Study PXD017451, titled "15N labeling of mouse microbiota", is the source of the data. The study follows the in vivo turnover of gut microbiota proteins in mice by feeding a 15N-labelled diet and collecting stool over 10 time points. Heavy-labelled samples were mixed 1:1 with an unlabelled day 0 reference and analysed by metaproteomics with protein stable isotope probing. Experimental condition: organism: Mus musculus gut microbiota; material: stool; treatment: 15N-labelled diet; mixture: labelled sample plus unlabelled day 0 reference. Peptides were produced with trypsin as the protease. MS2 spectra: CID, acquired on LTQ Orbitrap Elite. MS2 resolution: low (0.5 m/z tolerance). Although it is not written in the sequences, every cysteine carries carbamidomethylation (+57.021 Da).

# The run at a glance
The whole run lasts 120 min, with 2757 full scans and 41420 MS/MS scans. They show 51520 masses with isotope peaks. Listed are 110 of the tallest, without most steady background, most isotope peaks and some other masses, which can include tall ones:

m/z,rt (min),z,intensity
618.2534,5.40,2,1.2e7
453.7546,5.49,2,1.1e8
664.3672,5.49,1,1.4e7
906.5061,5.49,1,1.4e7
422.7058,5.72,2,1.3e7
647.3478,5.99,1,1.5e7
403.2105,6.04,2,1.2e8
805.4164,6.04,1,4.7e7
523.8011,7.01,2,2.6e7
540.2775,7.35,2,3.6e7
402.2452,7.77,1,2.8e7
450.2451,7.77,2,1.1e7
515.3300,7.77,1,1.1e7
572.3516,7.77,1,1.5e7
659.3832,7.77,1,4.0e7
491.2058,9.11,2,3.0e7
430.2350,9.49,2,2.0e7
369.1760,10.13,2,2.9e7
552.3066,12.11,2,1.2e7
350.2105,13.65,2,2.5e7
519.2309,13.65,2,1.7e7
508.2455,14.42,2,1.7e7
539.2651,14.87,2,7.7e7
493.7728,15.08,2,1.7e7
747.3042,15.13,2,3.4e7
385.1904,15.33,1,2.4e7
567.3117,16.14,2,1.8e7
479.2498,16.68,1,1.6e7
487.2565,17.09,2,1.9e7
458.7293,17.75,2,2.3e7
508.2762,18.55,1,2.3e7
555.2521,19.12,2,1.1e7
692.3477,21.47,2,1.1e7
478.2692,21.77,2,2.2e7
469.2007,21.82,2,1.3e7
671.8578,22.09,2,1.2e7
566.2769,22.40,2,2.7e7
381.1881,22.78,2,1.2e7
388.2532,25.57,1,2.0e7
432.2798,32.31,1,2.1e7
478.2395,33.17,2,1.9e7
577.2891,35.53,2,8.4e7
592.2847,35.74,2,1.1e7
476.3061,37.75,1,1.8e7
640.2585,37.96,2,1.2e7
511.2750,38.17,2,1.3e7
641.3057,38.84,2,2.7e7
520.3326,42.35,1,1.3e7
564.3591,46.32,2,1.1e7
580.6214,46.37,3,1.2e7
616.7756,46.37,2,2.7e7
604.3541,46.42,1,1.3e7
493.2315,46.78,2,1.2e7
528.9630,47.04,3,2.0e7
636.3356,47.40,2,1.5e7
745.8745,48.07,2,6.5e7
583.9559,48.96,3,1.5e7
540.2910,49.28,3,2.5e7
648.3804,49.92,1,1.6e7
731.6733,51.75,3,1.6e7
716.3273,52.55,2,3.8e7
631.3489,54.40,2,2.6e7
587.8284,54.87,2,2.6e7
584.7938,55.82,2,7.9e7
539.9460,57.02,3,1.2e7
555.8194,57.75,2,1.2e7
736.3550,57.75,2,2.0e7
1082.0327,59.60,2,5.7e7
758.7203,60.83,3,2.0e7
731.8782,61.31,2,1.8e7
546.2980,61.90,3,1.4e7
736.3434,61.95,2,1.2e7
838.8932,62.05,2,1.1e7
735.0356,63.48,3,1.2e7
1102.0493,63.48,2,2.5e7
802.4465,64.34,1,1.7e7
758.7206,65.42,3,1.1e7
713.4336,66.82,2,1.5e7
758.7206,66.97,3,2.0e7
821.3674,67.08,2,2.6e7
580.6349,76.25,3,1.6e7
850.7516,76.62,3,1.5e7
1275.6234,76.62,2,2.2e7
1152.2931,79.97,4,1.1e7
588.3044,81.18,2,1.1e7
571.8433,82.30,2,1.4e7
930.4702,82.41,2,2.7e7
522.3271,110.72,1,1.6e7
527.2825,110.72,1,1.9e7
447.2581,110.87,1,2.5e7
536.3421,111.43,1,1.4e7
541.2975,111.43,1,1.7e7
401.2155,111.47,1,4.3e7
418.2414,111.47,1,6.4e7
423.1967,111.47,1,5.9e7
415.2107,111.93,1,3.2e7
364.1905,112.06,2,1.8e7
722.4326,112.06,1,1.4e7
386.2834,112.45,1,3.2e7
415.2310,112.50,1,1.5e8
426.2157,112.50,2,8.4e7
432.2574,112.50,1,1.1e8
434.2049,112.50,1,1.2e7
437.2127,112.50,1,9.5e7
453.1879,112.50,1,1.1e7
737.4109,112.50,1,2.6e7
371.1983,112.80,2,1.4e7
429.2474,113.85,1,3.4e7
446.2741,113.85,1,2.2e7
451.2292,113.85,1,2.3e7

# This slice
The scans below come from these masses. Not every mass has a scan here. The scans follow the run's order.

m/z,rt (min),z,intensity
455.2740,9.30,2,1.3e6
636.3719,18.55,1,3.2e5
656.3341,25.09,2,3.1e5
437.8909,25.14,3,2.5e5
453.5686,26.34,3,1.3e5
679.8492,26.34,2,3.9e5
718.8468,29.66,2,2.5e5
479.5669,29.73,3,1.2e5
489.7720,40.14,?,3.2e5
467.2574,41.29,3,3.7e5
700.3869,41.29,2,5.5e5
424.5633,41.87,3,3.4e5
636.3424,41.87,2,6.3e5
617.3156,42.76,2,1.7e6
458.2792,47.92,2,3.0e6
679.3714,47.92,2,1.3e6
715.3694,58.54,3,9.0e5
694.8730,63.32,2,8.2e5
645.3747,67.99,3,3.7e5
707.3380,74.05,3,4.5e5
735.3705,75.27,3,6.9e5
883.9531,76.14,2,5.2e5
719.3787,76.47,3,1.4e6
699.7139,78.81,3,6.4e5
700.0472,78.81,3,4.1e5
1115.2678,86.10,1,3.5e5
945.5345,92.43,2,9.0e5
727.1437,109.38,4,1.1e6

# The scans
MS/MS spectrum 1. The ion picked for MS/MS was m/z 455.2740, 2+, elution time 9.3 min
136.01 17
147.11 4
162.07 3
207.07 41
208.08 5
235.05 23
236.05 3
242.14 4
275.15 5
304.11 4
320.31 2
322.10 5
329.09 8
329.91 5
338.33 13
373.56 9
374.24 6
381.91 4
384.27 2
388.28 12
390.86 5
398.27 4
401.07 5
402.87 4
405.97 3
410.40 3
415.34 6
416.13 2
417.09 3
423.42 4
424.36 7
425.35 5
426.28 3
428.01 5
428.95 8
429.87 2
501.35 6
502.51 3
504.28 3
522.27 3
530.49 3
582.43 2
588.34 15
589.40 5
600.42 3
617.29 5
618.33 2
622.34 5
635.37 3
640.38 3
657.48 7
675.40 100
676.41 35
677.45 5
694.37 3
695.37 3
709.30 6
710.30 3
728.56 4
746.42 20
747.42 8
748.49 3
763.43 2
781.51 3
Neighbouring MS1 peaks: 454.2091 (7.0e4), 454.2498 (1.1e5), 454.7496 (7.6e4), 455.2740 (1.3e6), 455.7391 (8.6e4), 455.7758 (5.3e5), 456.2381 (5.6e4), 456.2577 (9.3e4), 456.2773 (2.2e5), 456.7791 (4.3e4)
Assignment: YASSLIKK (prob. 99%)
Annotation: 147.11 y1, 207.07 a2, 235.05 b2, 275.15 y2, 304.11 b3-H2O, 322.10 b3, 329.09 y6-H2O²⁺, 338.33 y6²⁺, 388.28 y3, 501.35 y4, 502.51 y4 iso1, 504.28 b5-H2O, 522.27 b5, 588.34 y5, 589.40 y5 iso1, 617.29 b6-H2O, 618.33 b6-H2O iso1, 635.37 b6, 657.48 y6-H2O, 675.40 y6, 676.41 y6 iso1, 746.42 y7, 747.42 y7 iso1, 763.43 b7

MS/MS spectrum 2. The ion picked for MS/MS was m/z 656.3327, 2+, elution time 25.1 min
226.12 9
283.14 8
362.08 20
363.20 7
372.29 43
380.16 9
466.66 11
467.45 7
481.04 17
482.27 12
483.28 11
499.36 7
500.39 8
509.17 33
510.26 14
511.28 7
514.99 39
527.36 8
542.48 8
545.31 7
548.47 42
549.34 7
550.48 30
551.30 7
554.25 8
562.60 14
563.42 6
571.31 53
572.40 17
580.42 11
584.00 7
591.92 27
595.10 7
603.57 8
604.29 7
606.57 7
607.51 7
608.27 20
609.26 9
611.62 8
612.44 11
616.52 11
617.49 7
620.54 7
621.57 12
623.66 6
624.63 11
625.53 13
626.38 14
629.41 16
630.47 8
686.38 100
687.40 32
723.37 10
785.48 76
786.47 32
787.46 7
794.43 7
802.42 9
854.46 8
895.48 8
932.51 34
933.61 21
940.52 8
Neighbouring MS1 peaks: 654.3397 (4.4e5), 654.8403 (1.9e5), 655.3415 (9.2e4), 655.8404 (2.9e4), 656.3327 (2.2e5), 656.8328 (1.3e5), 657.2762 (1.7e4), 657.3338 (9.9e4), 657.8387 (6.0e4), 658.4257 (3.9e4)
Assignment: ESYFVDAQPKK (prob. 99%)
Annotation: 362.08 b3-H2O, 372.29 y3, 380.16 b3, 499.36 a4, 500.39 y4, 509.17 b4-H2O, 510.26 b4-H2O iso1, 527.36 b4, 548.47 y9²⁺, 554.25 y5-NH3, 571.31 y5, 572.40 y5 iso1, 591.92 y10²⁺, 608.27 b5-H2O, 609.26 b5-H2O iso1, 626.38 b5, 686.38 y6, 687.40 y6 iso1, 723.37 b6-H2O, 785.48 y7, 786.47 y7 iso1, 794.43 b7-H2O, 932.51 y8, 933.61 y8 iso1, 940.52 b8

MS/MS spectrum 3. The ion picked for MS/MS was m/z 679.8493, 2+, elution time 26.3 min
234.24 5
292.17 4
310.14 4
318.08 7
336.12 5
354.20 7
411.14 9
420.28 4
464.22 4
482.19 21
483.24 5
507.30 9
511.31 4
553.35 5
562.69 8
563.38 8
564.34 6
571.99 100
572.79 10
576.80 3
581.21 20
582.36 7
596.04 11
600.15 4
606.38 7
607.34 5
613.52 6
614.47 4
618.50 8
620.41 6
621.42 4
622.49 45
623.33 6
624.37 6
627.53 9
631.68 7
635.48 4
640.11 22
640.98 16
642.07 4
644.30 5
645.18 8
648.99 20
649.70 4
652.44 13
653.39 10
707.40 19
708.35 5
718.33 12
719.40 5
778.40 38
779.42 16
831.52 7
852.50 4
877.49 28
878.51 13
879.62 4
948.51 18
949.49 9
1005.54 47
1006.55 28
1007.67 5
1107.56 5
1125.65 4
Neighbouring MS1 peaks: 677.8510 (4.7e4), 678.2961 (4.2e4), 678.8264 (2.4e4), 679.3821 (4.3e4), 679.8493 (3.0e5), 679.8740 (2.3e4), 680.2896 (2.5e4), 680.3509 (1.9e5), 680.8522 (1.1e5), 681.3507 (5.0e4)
Assignment: DTHGAVASLSSVSK (prob. 99%)
Annotation: 234.24 y2, 336.12 b3-H2O, 411.14 b4, 420.28 y4, 464.22 b5-H2O, 482.19 b5, 483.24 b5 iso1, 507.30 y5, 553.35 a6, 571.99 y12²⁺, 581.21 b6, 582.36 b6 iso1, 620.41 y6, 622.49 y13²⁺, 652.44 b7, 707.40 y7, 708.35 y7 iso1, 778.40 y8, 779.42 y8 iso1, 852.50 b9, 877.49 y9, 878.51 y9 iso1, 948.51 y10, 949.49 y10 iso1, 1005.54 y11, 1006.55 y11 iso1, 1107.56 b12-H2O

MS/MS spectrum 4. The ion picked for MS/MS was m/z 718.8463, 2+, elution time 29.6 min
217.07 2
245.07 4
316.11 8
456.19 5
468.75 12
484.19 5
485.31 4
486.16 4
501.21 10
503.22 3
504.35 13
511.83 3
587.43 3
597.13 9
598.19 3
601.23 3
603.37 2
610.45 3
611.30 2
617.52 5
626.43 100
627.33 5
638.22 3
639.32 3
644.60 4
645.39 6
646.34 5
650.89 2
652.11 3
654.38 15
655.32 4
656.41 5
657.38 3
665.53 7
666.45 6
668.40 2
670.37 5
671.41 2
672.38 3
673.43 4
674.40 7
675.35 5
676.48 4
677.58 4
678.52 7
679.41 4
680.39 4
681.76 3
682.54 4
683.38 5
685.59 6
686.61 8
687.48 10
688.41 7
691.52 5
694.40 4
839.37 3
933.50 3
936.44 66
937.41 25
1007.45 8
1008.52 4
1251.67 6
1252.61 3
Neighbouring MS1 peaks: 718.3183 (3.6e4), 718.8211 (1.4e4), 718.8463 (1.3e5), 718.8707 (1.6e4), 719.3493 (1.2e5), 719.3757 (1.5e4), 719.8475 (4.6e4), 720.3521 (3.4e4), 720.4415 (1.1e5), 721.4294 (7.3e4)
Assignment: GQPFAPGANPMHGR (prob. 99%)
Annotation: 468.75 y9²⁺, 484.19 b5-NH3, 501.21 b5, 504.35 y10²⁺, 597.13 y5, 626.43 y12²⁺, 638.22 b7-NH3, 655.32 b7, 839.37 y8, 936.44 y9, 1007.45 y10, 1008.52 y10 iso1, 1251.67 y12, 1252.61 y12 iso1

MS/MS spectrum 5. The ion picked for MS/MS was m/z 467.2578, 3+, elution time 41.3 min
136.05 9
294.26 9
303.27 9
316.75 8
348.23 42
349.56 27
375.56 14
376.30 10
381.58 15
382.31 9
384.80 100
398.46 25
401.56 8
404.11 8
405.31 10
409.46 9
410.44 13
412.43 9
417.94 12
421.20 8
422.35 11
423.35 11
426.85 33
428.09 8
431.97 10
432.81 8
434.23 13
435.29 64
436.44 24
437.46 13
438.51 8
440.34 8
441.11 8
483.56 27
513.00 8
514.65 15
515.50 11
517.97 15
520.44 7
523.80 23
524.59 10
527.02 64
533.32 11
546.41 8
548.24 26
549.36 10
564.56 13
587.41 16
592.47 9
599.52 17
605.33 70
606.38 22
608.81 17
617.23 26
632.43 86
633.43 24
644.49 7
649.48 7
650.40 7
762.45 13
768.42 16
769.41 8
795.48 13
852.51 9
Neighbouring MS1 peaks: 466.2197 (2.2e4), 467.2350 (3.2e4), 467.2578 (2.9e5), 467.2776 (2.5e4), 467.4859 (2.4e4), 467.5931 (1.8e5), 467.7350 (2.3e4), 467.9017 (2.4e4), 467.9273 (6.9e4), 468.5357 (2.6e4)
Assignment: KFVASVYGLSGSGK (prob. 99%)
Annotation: 136.05 imm. Y, 303.27 y7²⁺, 316.75 b6²⁺, 348.23 y4, 384.80 y8²⁺, 398.46 b7²⁺, 417.94 b8-H2O²⁺, 426.85 b8²⁺, 434.23 y9²⁺, 435.29 y5, 436.44 y5 iso1, 483.56 b9²⁺, 517.97 b10-H2O²⁺, 527.02 b10²⁺, 533.32 b5, 546.41 b11-H2O²⁺, 548.24 y6, 549.36 y6 iso1, 605.33 y7, 606.38 y7 iso1, 632.43 b6, 633.43 b6 iso1, 768.42 y8, 769.41 y8 iso1, 795.48 b7, 852.51 b8

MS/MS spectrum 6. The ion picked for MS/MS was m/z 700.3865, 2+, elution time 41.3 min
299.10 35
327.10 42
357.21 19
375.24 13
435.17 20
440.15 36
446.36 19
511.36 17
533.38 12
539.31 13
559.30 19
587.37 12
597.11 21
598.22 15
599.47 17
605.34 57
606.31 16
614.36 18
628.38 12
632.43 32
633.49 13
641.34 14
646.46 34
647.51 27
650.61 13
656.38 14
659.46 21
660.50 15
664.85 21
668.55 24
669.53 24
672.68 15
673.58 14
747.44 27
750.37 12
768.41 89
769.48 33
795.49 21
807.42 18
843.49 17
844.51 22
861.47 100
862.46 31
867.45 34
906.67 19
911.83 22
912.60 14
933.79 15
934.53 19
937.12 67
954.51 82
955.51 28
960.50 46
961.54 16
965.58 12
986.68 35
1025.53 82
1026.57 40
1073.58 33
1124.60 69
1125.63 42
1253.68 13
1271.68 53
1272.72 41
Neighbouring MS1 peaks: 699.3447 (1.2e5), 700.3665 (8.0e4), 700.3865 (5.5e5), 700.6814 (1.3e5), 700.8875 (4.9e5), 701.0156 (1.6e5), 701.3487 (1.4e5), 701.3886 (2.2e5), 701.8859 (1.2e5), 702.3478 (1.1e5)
Same neutral mass as scan 5, at another charge and at about the same time. Shared peaks include that scan's b5, b6, b7, y5, y7 and y8.
Assignment: KFVASVYGLSGSGK (prob. 99%)
Annotation: 357.21 b3-H2O, 375.24 b3, 435.17 y5, 446.36 b4, 533.38 b5, 587.37 y7-H2O, 605.34 y7, 606.31 y7 iso1, 614.36 b6-H2O, 632.43 b6, 633.49 b6 iso1, 750.37 y8-H2O, 768.41 y8, 769.48 y8 iso1, 795.49 b7, 867.45 y9, 954.51 y10, 955.51 y10 iso1, 965.58 b9, 1025.53 y11, 1026.57 y11 iso1, 1124.60 y12, 1125.63 y12 iso1, 1253.68 b13, 1271.68 y13, 1272.72 y13 iso1

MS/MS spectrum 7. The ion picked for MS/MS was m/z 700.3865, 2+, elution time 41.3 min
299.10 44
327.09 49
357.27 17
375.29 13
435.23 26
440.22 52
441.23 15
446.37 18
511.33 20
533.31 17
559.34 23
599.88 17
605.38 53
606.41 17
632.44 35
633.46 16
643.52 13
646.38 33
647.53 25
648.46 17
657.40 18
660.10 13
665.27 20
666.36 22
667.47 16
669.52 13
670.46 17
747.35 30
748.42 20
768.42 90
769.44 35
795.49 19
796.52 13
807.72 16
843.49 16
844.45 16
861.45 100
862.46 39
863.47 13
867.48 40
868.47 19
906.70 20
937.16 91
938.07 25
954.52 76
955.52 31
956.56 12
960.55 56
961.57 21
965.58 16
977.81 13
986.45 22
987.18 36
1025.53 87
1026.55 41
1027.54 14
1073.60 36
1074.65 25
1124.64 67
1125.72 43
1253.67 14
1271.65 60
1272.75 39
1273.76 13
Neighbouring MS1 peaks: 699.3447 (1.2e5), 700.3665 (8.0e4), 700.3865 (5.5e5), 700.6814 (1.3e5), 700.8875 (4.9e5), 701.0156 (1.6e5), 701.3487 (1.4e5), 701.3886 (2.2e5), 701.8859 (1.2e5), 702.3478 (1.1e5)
The same precursor as scan 6 and at about the same time. The peaks in common include that scan's y5, y7, y8, y9, y10, y11, y12 and y13.
Assignment: KFVASVYGLSGSGK (prob. 99%)
Annotation: 357.27 b3-H2O, 375.29 b3, 435.23 y5, 446.37 b4, 533.31 b5, 605.38 y7, 606.41 y7 iso1, 632.44 b6, 633.46 b6 iso1, 768.42 y8, 769.44 y8 iso1, 795.49 b7, 867.48 y9, 868.47 y9 iso1, 954.52 y10, 955.52 y10 iso1, 965.58 b9, 1025.53 y11, 1026.55 y11 iso1, 1124.64 y12, 1125.72 y12 iso1, 1253.67 b13, 1271.65 y13, 1272.75 y13 iso1

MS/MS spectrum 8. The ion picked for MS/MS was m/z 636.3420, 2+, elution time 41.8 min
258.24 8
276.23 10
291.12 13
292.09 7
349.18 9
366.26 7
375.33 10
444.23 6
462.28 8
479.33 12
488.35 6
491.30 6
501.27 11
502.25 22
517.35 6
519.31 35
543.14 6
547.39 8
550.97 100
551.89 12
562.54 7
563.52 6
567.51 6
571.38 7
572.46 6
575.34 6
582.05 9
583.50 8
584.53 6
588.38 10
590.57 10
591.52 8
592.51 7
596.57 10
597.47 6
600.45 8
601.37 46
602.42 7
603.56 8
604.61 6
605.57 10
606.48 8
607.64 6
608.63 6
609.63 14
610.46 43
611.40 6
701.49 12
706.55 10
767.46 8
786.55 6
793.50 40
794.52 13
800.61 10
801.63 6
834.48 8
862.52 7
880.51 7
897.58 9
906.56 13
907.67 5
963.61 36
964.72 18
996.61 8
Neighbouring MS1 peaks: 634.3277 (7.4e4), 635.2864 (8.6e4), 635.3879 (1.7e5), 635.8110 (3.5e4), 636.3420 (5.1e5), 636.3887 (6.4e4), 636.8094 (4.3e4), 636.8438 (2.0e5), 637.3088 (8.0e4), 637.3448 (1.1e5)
Assignment: GNHGISAFIVEK (prob. 99%)
Annotation: 258.24 y2-H2O, 276.23 y2, 291.12 b3-H2O, 349.18 b4-NH3, 366.26 b4, 375.33 y3, 462.28 b5-NH3, 479.33 b5, 488.35 y4, 550.97 y10²⁺, 706.55 y6, 767.46 b8-NH3, 793.50 y7, 794.52 y7 iso1, 880.51 b9-NH3, 897.58 b9, 906.56 y8, 907.67 y8 iso1, 963.61 y9, 964.72 y9 iso1, 996.61 b10

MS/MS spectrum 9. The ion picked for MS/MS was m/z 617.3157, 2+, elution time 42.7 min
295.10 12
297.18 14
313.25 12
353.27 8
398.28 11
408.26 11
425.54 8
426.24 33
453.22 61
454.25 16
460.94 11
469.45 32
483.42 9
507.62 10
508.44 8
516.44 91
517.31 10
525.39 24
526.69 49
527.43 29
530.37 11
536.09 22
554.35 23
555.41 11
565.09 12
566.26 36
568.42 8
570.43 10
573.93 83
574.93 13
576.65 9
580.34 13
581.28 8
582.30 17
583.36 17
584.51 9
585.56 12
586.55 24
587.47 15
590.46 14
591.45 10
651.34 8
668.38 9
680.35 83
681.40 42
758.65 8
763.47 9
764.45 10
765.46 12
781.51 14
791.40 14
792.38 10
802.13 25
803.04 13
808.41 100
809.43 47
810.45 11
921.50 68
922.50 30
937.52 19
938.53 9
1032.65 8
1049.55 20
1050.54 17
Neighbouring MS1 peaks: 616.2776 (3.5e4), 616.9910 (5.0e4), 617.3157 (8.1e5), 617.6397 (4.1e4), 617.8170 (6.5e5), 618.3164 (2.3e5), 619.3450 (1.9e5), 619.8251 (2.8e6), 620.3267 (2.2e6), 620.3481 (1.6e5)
Assignment: SPQLQNLRDY (prob. 99%)
Annotation: 295.10 b3-H2O, 297.18 y2, 313.25 b3, 398.28 a4, 408.26 b4-H2O, 426.24 b4, 453.22 y3, 454.25 y3 iso1, 469.45 b8²⁺, 525.39 y8²⁺, 526.69 b9²⁺, 554.35 b5, 555.41 b5 iso1, 566.26 y4, 573.93 y9²⁺, 651.34 b6-NH3, 668.38 b6, 680.35 y5, 681.40 y5 iso1, 763.47 b7-H2O, 764.45 b7-NH3, 781.51 b7, 791.40 y6-NH3, 792.38 y6-NH3 iso1, 808.41 y6, 809.43 y6 iso1, 921.50 y7, 922.50 y7 iso1, 937.52 b8, 938.53 b8 iso1, 1049.55 y8

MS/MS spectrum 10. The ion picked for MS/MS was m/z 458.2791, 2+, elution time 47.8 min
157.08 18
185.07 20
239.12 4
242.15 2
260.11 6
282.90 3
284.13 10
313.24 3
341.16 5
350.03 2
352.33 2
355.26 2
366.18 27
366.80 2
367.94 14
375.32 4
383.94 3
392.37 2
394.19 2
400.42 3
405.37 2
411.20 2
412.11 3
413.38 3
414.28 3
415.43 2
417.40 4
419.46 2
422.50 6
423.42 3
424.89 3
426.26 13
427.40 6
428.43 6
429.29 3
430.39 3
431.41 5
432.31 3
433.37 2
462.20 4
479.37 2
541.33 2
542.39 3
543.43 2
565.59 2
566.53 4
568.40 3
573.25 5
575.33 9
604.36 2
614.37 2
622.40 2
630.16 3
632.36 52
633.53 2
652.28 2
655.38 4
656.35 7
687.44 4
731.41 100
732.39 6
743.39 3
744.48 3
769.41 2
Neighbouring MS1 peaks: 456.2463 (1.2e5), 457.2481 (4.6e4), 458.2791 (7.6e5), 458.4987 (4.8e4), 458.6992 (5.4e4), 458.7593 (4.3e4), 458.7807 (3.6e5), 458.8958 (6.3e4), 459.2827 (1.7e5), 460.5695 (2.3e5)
Assignment: AIVGLSDLK (prob. 99%)
Annotation: 157.08 a2, 185.07 b2, 242.15 y2-H2O, 260.11 y2, 284.13 b3, 341.16 b4, 366.18 y7²⁺, 375.32 y3, 426.26 a5, 462.20 y4, 541.33 b6, 575.33 y5, 614.37 y6-H2O, 632.36 y6, 633.53 y6 iso1, 656.35 b7, 731.41 y7, 732.39 y7 iso1, 769.41 b8

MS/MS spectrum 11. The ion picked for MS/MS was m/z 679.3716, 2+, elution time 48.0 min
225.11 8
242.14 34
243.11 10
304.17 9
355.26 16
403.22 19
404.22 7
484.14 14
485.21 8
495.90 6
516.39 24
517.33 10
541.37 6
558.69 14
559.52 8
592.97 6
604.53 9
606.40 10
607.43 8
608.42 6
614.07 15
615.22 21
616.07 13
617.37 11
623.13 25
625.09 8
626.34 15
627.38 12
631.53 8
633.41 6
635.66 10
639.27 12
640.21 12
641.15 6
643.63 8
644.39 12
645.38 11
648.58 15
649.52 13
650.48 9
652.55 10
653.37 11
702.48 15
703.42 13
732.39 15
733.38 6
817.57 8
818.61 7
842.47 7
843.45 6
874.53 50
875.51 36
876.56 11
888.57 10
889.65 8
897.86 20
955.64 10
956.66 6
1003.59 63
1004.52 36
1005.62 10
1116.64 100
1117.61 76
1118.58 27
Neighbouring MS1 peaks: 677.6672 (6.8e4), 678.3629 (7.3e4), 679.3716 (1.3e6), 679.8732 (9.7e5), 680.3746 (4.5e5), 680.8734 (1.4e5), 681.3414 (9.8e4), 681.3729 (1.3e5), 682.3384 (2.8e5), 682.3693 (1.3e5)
Assignment: IQIEGDSVIVER (prob. 99%)
Annotation: 225.11 b2-NH3, 242.14 b2, 304.17 y2, 355.26 b3, 403.22 y3, 516.39 y4, 517.33 y4 iso1, 541.37 b5, 623.13 y11²⁺, 639.27 b6-NH3, 702.48 y6, 817.57 y7, 842.47 b8, 874.53 y8, 955.64 b9, 956.66 b9 iso1, 1003.59 y9, 1004.52 y9 iso1, 1116.64 y10, 1117.61 y10 iso1

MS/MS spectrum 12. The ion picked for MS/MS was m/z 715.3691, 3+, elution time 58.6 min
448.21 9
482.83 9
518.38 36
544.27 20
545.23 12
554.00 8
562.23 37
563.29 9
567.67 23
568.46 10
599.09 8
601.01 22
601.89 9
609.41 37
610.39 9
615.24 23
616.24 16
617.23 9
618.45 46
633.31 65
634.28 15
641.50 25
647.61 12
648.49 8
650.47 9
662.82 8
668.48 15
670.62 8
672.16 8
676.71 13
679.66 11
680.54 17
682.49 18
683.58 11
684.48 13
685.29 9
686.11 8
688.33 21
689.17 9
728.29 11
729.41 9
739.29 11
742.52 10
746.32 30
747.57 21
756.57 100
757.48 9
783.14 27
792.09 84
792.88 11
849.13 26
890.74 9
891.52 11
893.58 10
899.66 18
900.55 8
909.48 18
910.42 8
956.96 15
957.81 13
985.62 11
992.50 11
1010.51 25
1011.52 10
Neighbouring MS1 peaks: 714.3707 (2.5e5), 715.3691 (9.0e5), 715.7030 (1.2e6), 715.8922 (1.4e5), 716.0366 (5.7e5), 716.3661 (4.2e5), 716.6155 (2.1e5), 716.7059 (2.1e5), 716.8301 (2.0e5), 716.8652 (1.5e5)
Assignment: QGHVFVAPAGAVTYLANTDGR (prob. 99%)
Annotation: 448.21 y4, 482.83 b10²⁺, 518.38 b11²⁺, 544.27 y5-H2O, 562.23 y5, 563.29 y5 iso1, 609.41 b13-H2O²⁺, 618.45 b13²⁺, 633.31 y6, 634.28 y6 iso1, 746.32 y7, 756.57 b15²⁺, 792.09 b16²⁺, 849.13 b17²⁺, 899.66 b18²⁺, 909.48 y8, 910.42 y8 iso1, 956.96 b19²⁺, 985.62 b20²⁺, 992.50 y9-H2O, 1010.51 y9, 1011.52 y9 iso1

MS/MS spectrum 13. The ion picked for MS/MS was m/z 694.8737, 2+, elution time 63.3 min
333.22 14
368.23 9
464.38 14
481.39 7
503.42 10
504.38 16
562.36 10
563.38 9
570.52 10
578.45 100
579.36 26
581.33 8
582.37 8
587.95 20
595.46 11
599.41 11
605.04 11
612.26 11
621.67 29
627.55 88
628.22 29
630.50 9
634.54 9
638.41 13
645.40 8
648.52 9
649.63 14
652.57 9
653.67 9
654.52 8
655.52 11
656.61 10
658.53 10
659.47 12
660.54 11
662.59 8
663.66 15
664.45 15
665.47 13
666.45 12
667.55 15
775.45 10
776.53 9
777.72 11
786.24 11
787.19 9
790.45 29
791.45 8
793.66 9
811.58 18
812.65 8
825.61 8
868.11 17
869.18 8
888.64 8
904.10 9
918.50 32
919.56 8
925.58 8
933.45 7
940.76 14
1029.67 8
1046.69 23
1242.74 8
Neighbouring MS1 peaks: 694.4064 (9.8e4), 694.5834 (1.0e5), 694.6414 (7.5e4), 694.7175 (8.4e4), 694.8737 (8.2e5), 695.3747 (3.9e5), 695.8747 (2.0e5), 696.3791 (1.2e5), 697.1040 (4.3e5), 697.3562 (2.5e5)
Assignment: LTQQQLVNMWK (prob. 99%)
Annotation: 333.22 y2, 464.38 y3, 578.45 y4, 579.36 y4 iso1, 581.33 b5-H2O, 587.95 y9²⁺, 599.41 b5, 638.41 y10²⁺, 790.45 y6, 791.45 y6 iso1, 811.58 b7, 812.65 b7 iso1, 918.50 y7, 919.56 y7 iso1, 925.58 b8, 1029.67 y8-NH3, 1046.69 y8, 1242.74 b10

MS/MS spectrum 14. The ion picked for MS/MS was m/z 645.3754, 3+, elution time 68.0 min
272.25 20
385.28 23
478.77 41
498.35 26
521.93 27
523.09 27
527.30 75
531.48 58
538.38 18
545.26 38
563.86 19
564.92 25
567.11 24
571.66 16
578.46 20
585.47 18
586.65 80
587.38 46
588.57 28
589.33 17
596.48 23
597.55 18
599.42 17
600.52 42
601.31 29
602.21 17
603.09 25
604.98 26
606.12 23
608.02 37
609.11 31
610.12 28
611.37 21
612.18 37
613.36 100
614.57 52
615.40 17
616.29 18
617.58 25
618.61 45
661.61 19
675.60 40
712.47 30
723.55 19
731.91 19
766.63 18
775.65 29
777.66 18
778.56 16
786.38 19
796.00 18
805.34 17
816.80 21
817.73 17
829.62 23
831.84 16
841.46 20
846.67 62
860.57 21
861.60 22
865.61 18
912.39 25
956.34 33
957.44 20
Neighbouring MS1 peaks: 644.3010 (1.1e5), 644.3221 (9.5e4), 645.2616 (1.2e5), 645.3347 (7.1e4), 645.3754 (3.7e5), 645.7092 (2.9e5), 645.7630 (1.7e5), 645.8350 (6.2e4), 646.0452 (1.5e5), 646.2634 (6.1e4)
Assignment: EITQIRPLAAEVDIIPR (prob. 99%)
Annotation: 272.25 y2, 385.28 y3, 498.35 y4, 585.47 b5, 612.18 b11²⁺, 613.36 y5, 661.61 b12²⁺, 675.60 y12²⁺, 712.47 y6, 731.91 y13²⁺, 775.65 b14²⁺, 796.00 y14²⁺, 841.46 y7, 846.67 y15²⁺, 912.39 y8

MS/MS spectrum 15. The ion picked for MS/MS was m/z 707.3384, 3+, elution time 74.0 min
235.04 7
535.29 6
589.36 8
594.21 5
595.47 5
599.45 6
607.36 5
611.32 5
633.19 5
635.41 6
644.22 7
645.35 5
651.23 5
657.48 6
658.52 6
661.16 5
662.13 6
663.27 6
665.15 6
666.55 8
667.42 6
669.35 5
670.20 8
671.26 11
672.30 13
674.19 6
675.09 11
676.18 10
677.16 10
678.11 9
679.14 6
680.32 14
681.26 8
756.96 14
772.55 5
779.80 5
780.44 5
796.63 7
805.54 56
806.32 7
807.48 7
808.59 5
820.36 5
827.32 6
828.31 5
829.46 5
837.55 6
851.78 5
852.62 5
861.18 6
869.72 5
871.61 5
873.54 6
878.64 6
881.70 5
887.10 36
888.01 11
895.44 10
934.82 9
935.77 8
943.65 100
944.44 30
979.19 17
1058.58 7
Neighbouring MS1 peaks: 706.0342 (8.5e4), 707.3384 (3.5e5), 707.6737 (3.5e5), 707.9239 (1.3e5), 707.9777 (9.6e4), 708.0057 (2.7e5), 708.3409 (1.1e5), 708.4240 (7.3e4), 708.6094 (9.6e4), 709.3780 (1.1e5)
Assignment: YALYPHMSVYDNMAFGLK (prob. 99%)
Annotation: 235.04 b2, 535.29 y5, 666.55 y6, 671.26 b11²⁺, 756.96 y13²⁺, 780.44 y7, 805.54 y14²⁺, 887.10 y15²⁺, 895.44 y8, 943.65 y16²⁺, 979.19 y17²⁺, 1058.58 y9

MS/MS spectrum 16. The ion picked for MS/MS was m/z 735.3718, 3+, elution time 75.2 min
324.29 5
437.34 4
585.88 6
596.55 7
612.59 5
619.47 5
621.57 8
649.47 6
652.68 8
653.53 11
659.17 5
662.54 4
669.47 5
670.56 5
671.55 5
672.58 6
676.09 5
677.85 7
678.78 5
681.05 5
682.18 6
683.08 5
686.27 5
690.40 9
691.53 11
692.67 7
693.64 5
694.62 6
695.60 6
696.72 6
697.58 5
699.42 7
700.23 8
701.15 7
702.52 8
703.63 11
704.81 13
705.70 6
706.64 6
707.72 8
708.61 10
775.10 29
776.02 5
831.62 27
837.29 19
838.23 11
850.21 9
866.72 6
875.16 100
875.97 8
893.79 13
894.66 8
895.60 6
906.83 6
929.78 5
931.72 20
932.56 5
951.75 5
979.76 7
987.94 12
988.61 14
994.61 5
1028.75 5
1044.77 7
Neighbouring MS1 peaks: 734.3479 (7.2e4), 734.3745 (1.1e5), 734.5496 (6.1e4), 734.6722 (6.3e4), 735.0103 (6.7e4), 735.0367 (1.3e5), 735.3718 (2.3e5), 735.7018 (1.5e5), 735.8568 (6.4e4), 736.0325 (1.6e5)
Assignment: EVLLSIEEVYNQHPEFEK picked at isotope +1 (prob. 90%)
Annotation: 775.10 y12²⁺, 831.62 y13²⁺, 875.16 y14²⁺, 931.72 y15²⁺, 987.94 y16²⁺

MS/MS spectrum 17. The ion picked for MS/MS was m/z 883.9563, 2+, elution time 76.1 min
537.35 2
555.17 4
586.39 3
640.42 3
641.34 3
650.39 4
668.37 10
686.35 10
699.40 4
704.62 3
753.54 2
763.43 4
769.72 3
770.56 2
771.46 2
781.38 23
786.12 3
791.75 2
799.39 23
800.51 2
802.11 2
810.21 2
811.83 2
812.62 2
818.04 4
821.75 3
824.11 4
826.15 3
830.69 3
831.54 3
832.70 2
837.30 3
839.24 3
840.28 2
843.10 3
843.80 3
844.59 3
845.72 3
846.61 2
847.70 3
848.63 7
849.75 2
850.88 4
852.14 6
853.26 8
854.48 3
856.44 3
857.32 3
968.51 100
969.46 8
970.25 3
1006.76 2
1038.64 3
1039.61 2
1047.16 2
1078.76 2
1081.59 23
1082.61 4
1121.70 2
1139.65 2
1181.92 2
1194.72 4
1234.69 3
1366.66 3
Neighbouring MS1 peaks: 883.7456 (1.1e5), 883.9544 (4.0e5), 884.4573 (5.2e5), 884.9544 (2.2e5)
Assignment: GTLEGDIIPGDITFYR (prob. 90%)
Annotation: 555.17 b6-H2O, 586.39 y4, 668.37 b7-H2O, 686.35 b7, 699.40 y5, 771.46 a8, 781.38 b8-H2O, 799.39 b8, 800.51 b8 iso1, 968.51 y8, 969.46 y8 iso1, 1081.59 y9, 1082.61 y9 iso1, 1194.72 y10, 1366.66 y12

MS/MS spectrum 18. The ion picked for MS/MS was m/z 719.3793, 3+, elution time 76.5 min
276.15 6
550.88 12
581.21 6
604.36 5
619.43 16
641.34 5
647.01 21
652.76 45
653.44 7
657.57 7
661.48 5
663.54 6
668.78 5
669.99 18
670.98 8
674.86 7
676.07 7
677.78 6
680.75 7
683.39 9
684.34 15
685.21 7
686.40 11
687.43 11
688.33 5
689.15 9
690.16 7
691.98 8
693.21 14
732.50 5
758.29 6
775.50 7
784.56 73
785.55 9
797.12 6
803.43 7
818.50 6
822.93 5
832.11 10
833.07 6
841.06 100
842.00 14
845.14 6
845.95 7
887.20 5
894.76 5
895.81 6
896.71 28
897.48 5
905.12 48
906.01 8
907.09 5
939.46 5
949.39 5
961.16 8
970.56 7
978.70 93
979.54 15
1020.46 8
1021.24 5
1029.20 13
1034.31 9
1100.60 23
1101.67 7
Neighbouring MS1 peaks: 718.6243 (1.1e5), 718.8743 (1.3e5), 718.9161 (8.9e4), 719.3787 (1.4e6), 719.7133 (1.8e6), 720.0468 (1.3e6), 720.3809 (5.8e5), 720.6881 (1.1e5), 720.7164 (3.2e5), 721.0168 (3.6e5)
Assignment: VTFQLNDTHPTVAIAELMR (prob. 99%)
Annotation: 550.88 y10²⁺, 619.43 y5 or y11²⁺, 652.76 y17³⁺, 669.99 y12²⁺, 686.40 b6-NH3 or y18³⁺, 732.50 y6, 784.56 y14²⁺, 803.43 y7, 818.50 b7, 832.11 y15-H2O²⁺, 841.06 y15²⁺, 905.12 y16²⁺, 978.70 y17²⁺, 1029.20 y18²⁺, 1100.60 y10, 1101.67 y10 iso1

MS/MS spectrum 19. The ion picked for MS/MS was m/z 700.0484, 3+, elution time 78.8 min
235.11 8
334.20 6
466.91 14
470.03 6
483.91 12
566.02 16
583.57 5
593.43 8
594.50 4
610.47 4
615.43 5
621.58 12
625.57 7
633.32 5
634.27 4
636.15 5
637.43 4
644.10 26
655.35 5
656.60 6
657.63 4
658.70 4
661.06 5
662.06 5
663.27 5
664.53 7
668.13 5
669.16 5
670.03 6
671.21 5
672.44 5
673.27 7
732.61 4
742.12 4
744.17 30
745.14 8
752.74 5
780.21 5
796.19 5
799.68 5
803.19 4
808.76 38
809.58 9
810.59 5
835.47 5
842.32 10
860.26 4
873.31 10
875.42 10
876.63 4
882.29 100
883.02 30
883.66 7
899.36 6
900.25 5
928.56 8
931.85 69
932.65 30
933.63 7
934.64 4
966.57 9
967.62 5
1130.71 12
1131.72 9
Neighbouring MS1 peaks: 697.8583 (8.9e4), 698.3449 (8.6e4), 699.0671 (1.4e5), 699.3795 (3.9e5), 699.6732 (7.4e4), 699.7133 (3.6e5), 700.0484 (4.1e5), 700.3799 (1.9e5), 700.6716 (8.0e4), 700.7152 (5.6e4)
Assignment: AYVFESLRPTPELSFALR picked at isotope +2 (prob. 99%)
Annotation: 235.11 b2, 334.20 b3, 466.91 y8²⁺, 483.91 b8²⁺, 566.02 y10²⁺, 593.43 y5, 610.47 b5, 621.58 y16³⁺, 644.10 y11²⁺, 744.17 y13²⁺, 808.76 y14²⁺, 835.47 y7, 873.31 y15-H2O²⁺, 882.29 y15²⁺, 931.85 y16²⁺, 966.57 b8, 967.62 b8 iso1, 1130.71 y10, 1131.72 y10 iso1

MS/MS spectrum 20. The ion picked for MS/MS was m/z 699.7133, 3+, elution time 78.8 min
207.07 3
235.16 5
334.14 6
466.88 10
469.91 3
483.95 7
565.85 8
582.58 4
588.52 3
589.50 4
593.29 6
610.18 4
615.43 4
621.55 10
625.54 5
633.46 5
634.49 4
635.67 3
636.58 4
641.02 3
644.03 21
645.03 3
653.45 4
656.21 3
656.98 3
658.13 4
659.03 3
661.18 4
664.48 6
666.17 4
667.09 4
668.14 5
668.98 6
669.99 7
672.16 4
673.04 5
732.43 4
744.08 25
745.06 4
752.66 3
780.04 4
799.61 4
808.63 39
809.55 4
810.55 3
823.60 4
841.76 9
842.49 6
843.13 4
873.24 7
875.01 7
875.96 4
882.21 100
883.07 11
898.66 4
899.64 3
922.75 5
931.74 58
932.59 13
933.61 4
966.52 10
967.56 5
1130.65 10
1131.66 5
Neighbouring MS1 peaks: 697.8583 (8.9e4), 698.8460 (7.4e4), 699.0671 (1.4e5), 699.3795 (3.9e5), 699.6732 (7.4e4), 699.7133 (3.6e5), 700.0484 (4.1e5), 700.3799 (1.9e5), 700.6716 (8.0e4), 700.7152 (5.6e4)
Assignment: AYVFESLRPTPELSFALR picked at isotope +1 (prob. 90%)
Annotation: 235.16 b2, 334.14 b3, 466.88 y8²⁺, 565.85 y10²⁺, 621.55 y16³⁺, 644.03 y11²⁺, 744.08 y13²⁺, 808.63 y14²⁺, 882.21 y15²⁺, 931.74 y16²⁺, 966.52 b8, 967.56 b8 iso1, 1130.65 y10, 1131.66 y10 iso1

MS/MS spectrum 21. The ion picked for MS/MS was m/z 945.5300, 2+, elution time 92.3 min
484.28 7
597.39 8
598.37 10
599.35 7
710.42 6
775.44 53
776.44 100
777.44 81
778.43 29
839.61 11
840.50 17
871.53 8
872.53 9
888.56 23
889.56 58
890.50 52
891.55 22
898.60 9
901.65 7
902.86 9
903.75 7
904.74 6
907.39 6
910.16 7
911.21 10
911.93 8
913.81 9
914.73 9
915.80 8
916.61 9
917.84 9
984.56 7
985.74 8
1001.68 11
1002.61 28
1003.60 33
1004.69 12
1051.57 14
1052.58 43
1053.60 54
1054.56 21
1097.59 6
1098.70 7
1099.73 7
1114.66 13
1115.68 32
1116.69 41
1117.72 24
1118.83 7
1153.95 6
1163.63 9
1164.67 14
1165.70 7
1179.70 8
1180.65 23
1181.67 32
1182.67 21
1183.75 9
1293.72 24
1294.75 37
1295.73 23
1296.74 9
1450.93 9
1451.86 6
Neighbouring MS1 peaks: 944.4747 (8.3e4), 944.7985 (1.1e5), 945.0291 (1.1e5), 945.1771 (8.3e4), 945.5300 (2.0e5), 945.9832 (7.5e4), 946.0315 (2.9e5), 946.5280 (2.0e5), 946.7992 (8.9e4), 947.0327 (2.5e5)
Assignment: VLIDGVLQ(deam)YLPFQAAGGK (prob. 75%)
Annotation: 597.39 b6, 710.42 b7, 775.44 y8, 839.61 b8 or y16²⁺, 871.53 y9-NH3, 888.56 y9, 984.56 b9-H2O, 1002.61 b9, 1051.57 y10, 1097.59 b10-H2O, 1098.70 b10-NH3, 1115.68 b10, 1163.63 y11-NH3, 1180.65 y11, 1293.72 y12

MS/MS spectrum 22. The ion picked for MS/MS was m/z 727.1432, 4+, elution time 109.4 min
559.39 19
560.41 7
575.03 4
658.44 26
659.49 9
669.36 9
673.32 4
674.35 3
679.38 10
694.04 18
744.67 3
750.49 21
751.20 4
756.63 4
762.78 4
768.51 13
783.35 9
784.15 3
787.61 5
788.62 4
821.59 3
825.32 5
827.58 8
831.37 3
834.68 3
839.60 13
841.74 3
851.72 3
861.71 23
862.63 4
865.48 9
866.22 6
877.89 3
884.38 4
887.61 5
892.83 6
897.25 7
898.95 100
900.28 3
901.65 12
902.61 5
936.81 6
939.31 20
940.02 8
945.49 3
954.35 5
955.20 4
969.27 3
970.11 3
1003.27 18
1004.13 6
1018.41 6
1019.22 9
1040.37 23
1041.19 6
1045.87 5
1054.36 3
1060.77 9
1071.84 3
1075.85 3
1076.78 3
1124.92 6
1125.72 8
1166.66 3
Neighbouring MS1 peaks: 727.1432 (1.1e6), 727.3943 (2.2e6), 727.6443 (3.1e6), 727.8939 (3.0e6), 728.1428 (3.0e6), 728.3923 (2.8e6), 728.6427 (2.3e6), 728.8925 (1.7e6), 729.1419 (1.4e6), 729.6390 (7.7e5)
Assignment: VLVDTDIAPFIPDFTPLQNEVLVSLK + a sodium ion in place of a proton (+21.982 Da) (site open) (prob. 40%)
Annotation: 559.39 y5, 560.41 y5 iso1, 658.44 y6, 659.49 y6 iso1, 783.35 b14²⁺, 787.61 y7, 827.58 b8, 861.71 y15²⁺, 901.65 y8, 902.61 y8 iso1, 939.31 b17²⁺, 1003.27 b18²⁺, 1040.37 y18²⁺

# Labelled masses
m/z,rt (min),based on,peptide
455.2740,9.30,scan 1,YASSLIKK
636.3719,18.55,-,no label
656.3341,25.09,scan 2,ESYFVDAQPKK
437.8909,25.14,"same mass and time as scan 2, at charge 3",ESYFVDAQPKK
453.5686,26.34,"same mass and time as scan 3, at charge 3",DTHGAVASLSSVSK
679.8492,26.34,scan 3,DTHGAVASLSSVSK
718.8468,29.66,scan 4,GQPFAPGANPMHGR
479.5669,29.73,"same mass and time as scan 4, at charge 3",GQPFAPGANPMHGR
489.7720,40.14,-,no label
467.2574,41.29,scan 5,KFVASVYGLSGSGK
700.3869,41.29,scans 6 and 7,KFVASVYGLSGSGK
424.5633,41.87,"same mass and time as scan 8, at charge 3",GNHGISAFIVEK
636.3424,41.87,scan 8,GNHGISAFIVEK
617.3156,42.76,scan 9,SPQLQNLRDY
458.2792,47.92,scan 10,AIVGLSDLK
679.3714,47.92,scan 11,IQIEGDSVIVER
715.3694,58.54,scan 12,QGHVFVAPAGAVTYLANTDGR
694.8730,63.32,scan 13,LTQQQLVNMWK
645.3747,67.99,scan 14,EITQIRPLAAEVDIIPR
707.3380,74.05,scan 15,YALYPHMSVYDNMAFGLK
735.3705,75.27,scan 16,EVLLSIEEVYNQHPEFEK picked at isotope +1
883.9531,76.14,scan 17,GTLEGDIIPGDITFYR
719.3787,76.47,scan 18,VTFQLNDTHPTVAIAELMR
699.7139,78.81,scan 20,AYVFESLRPTPELSFALR picked at isotope +1
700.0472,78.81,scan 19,AYVFESLRPTPELSFALR picked at isotope +2
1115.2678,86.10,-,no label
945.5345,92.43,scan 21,VLIDGVLQ(deam)YLPFQAAGGK (uncertain)
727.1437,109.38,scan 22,VLVDTDIAPFIPDFTPLQNEVLVSLK + a sodium ion in place of a proton (+21.982 Da) (site open) (only a guess)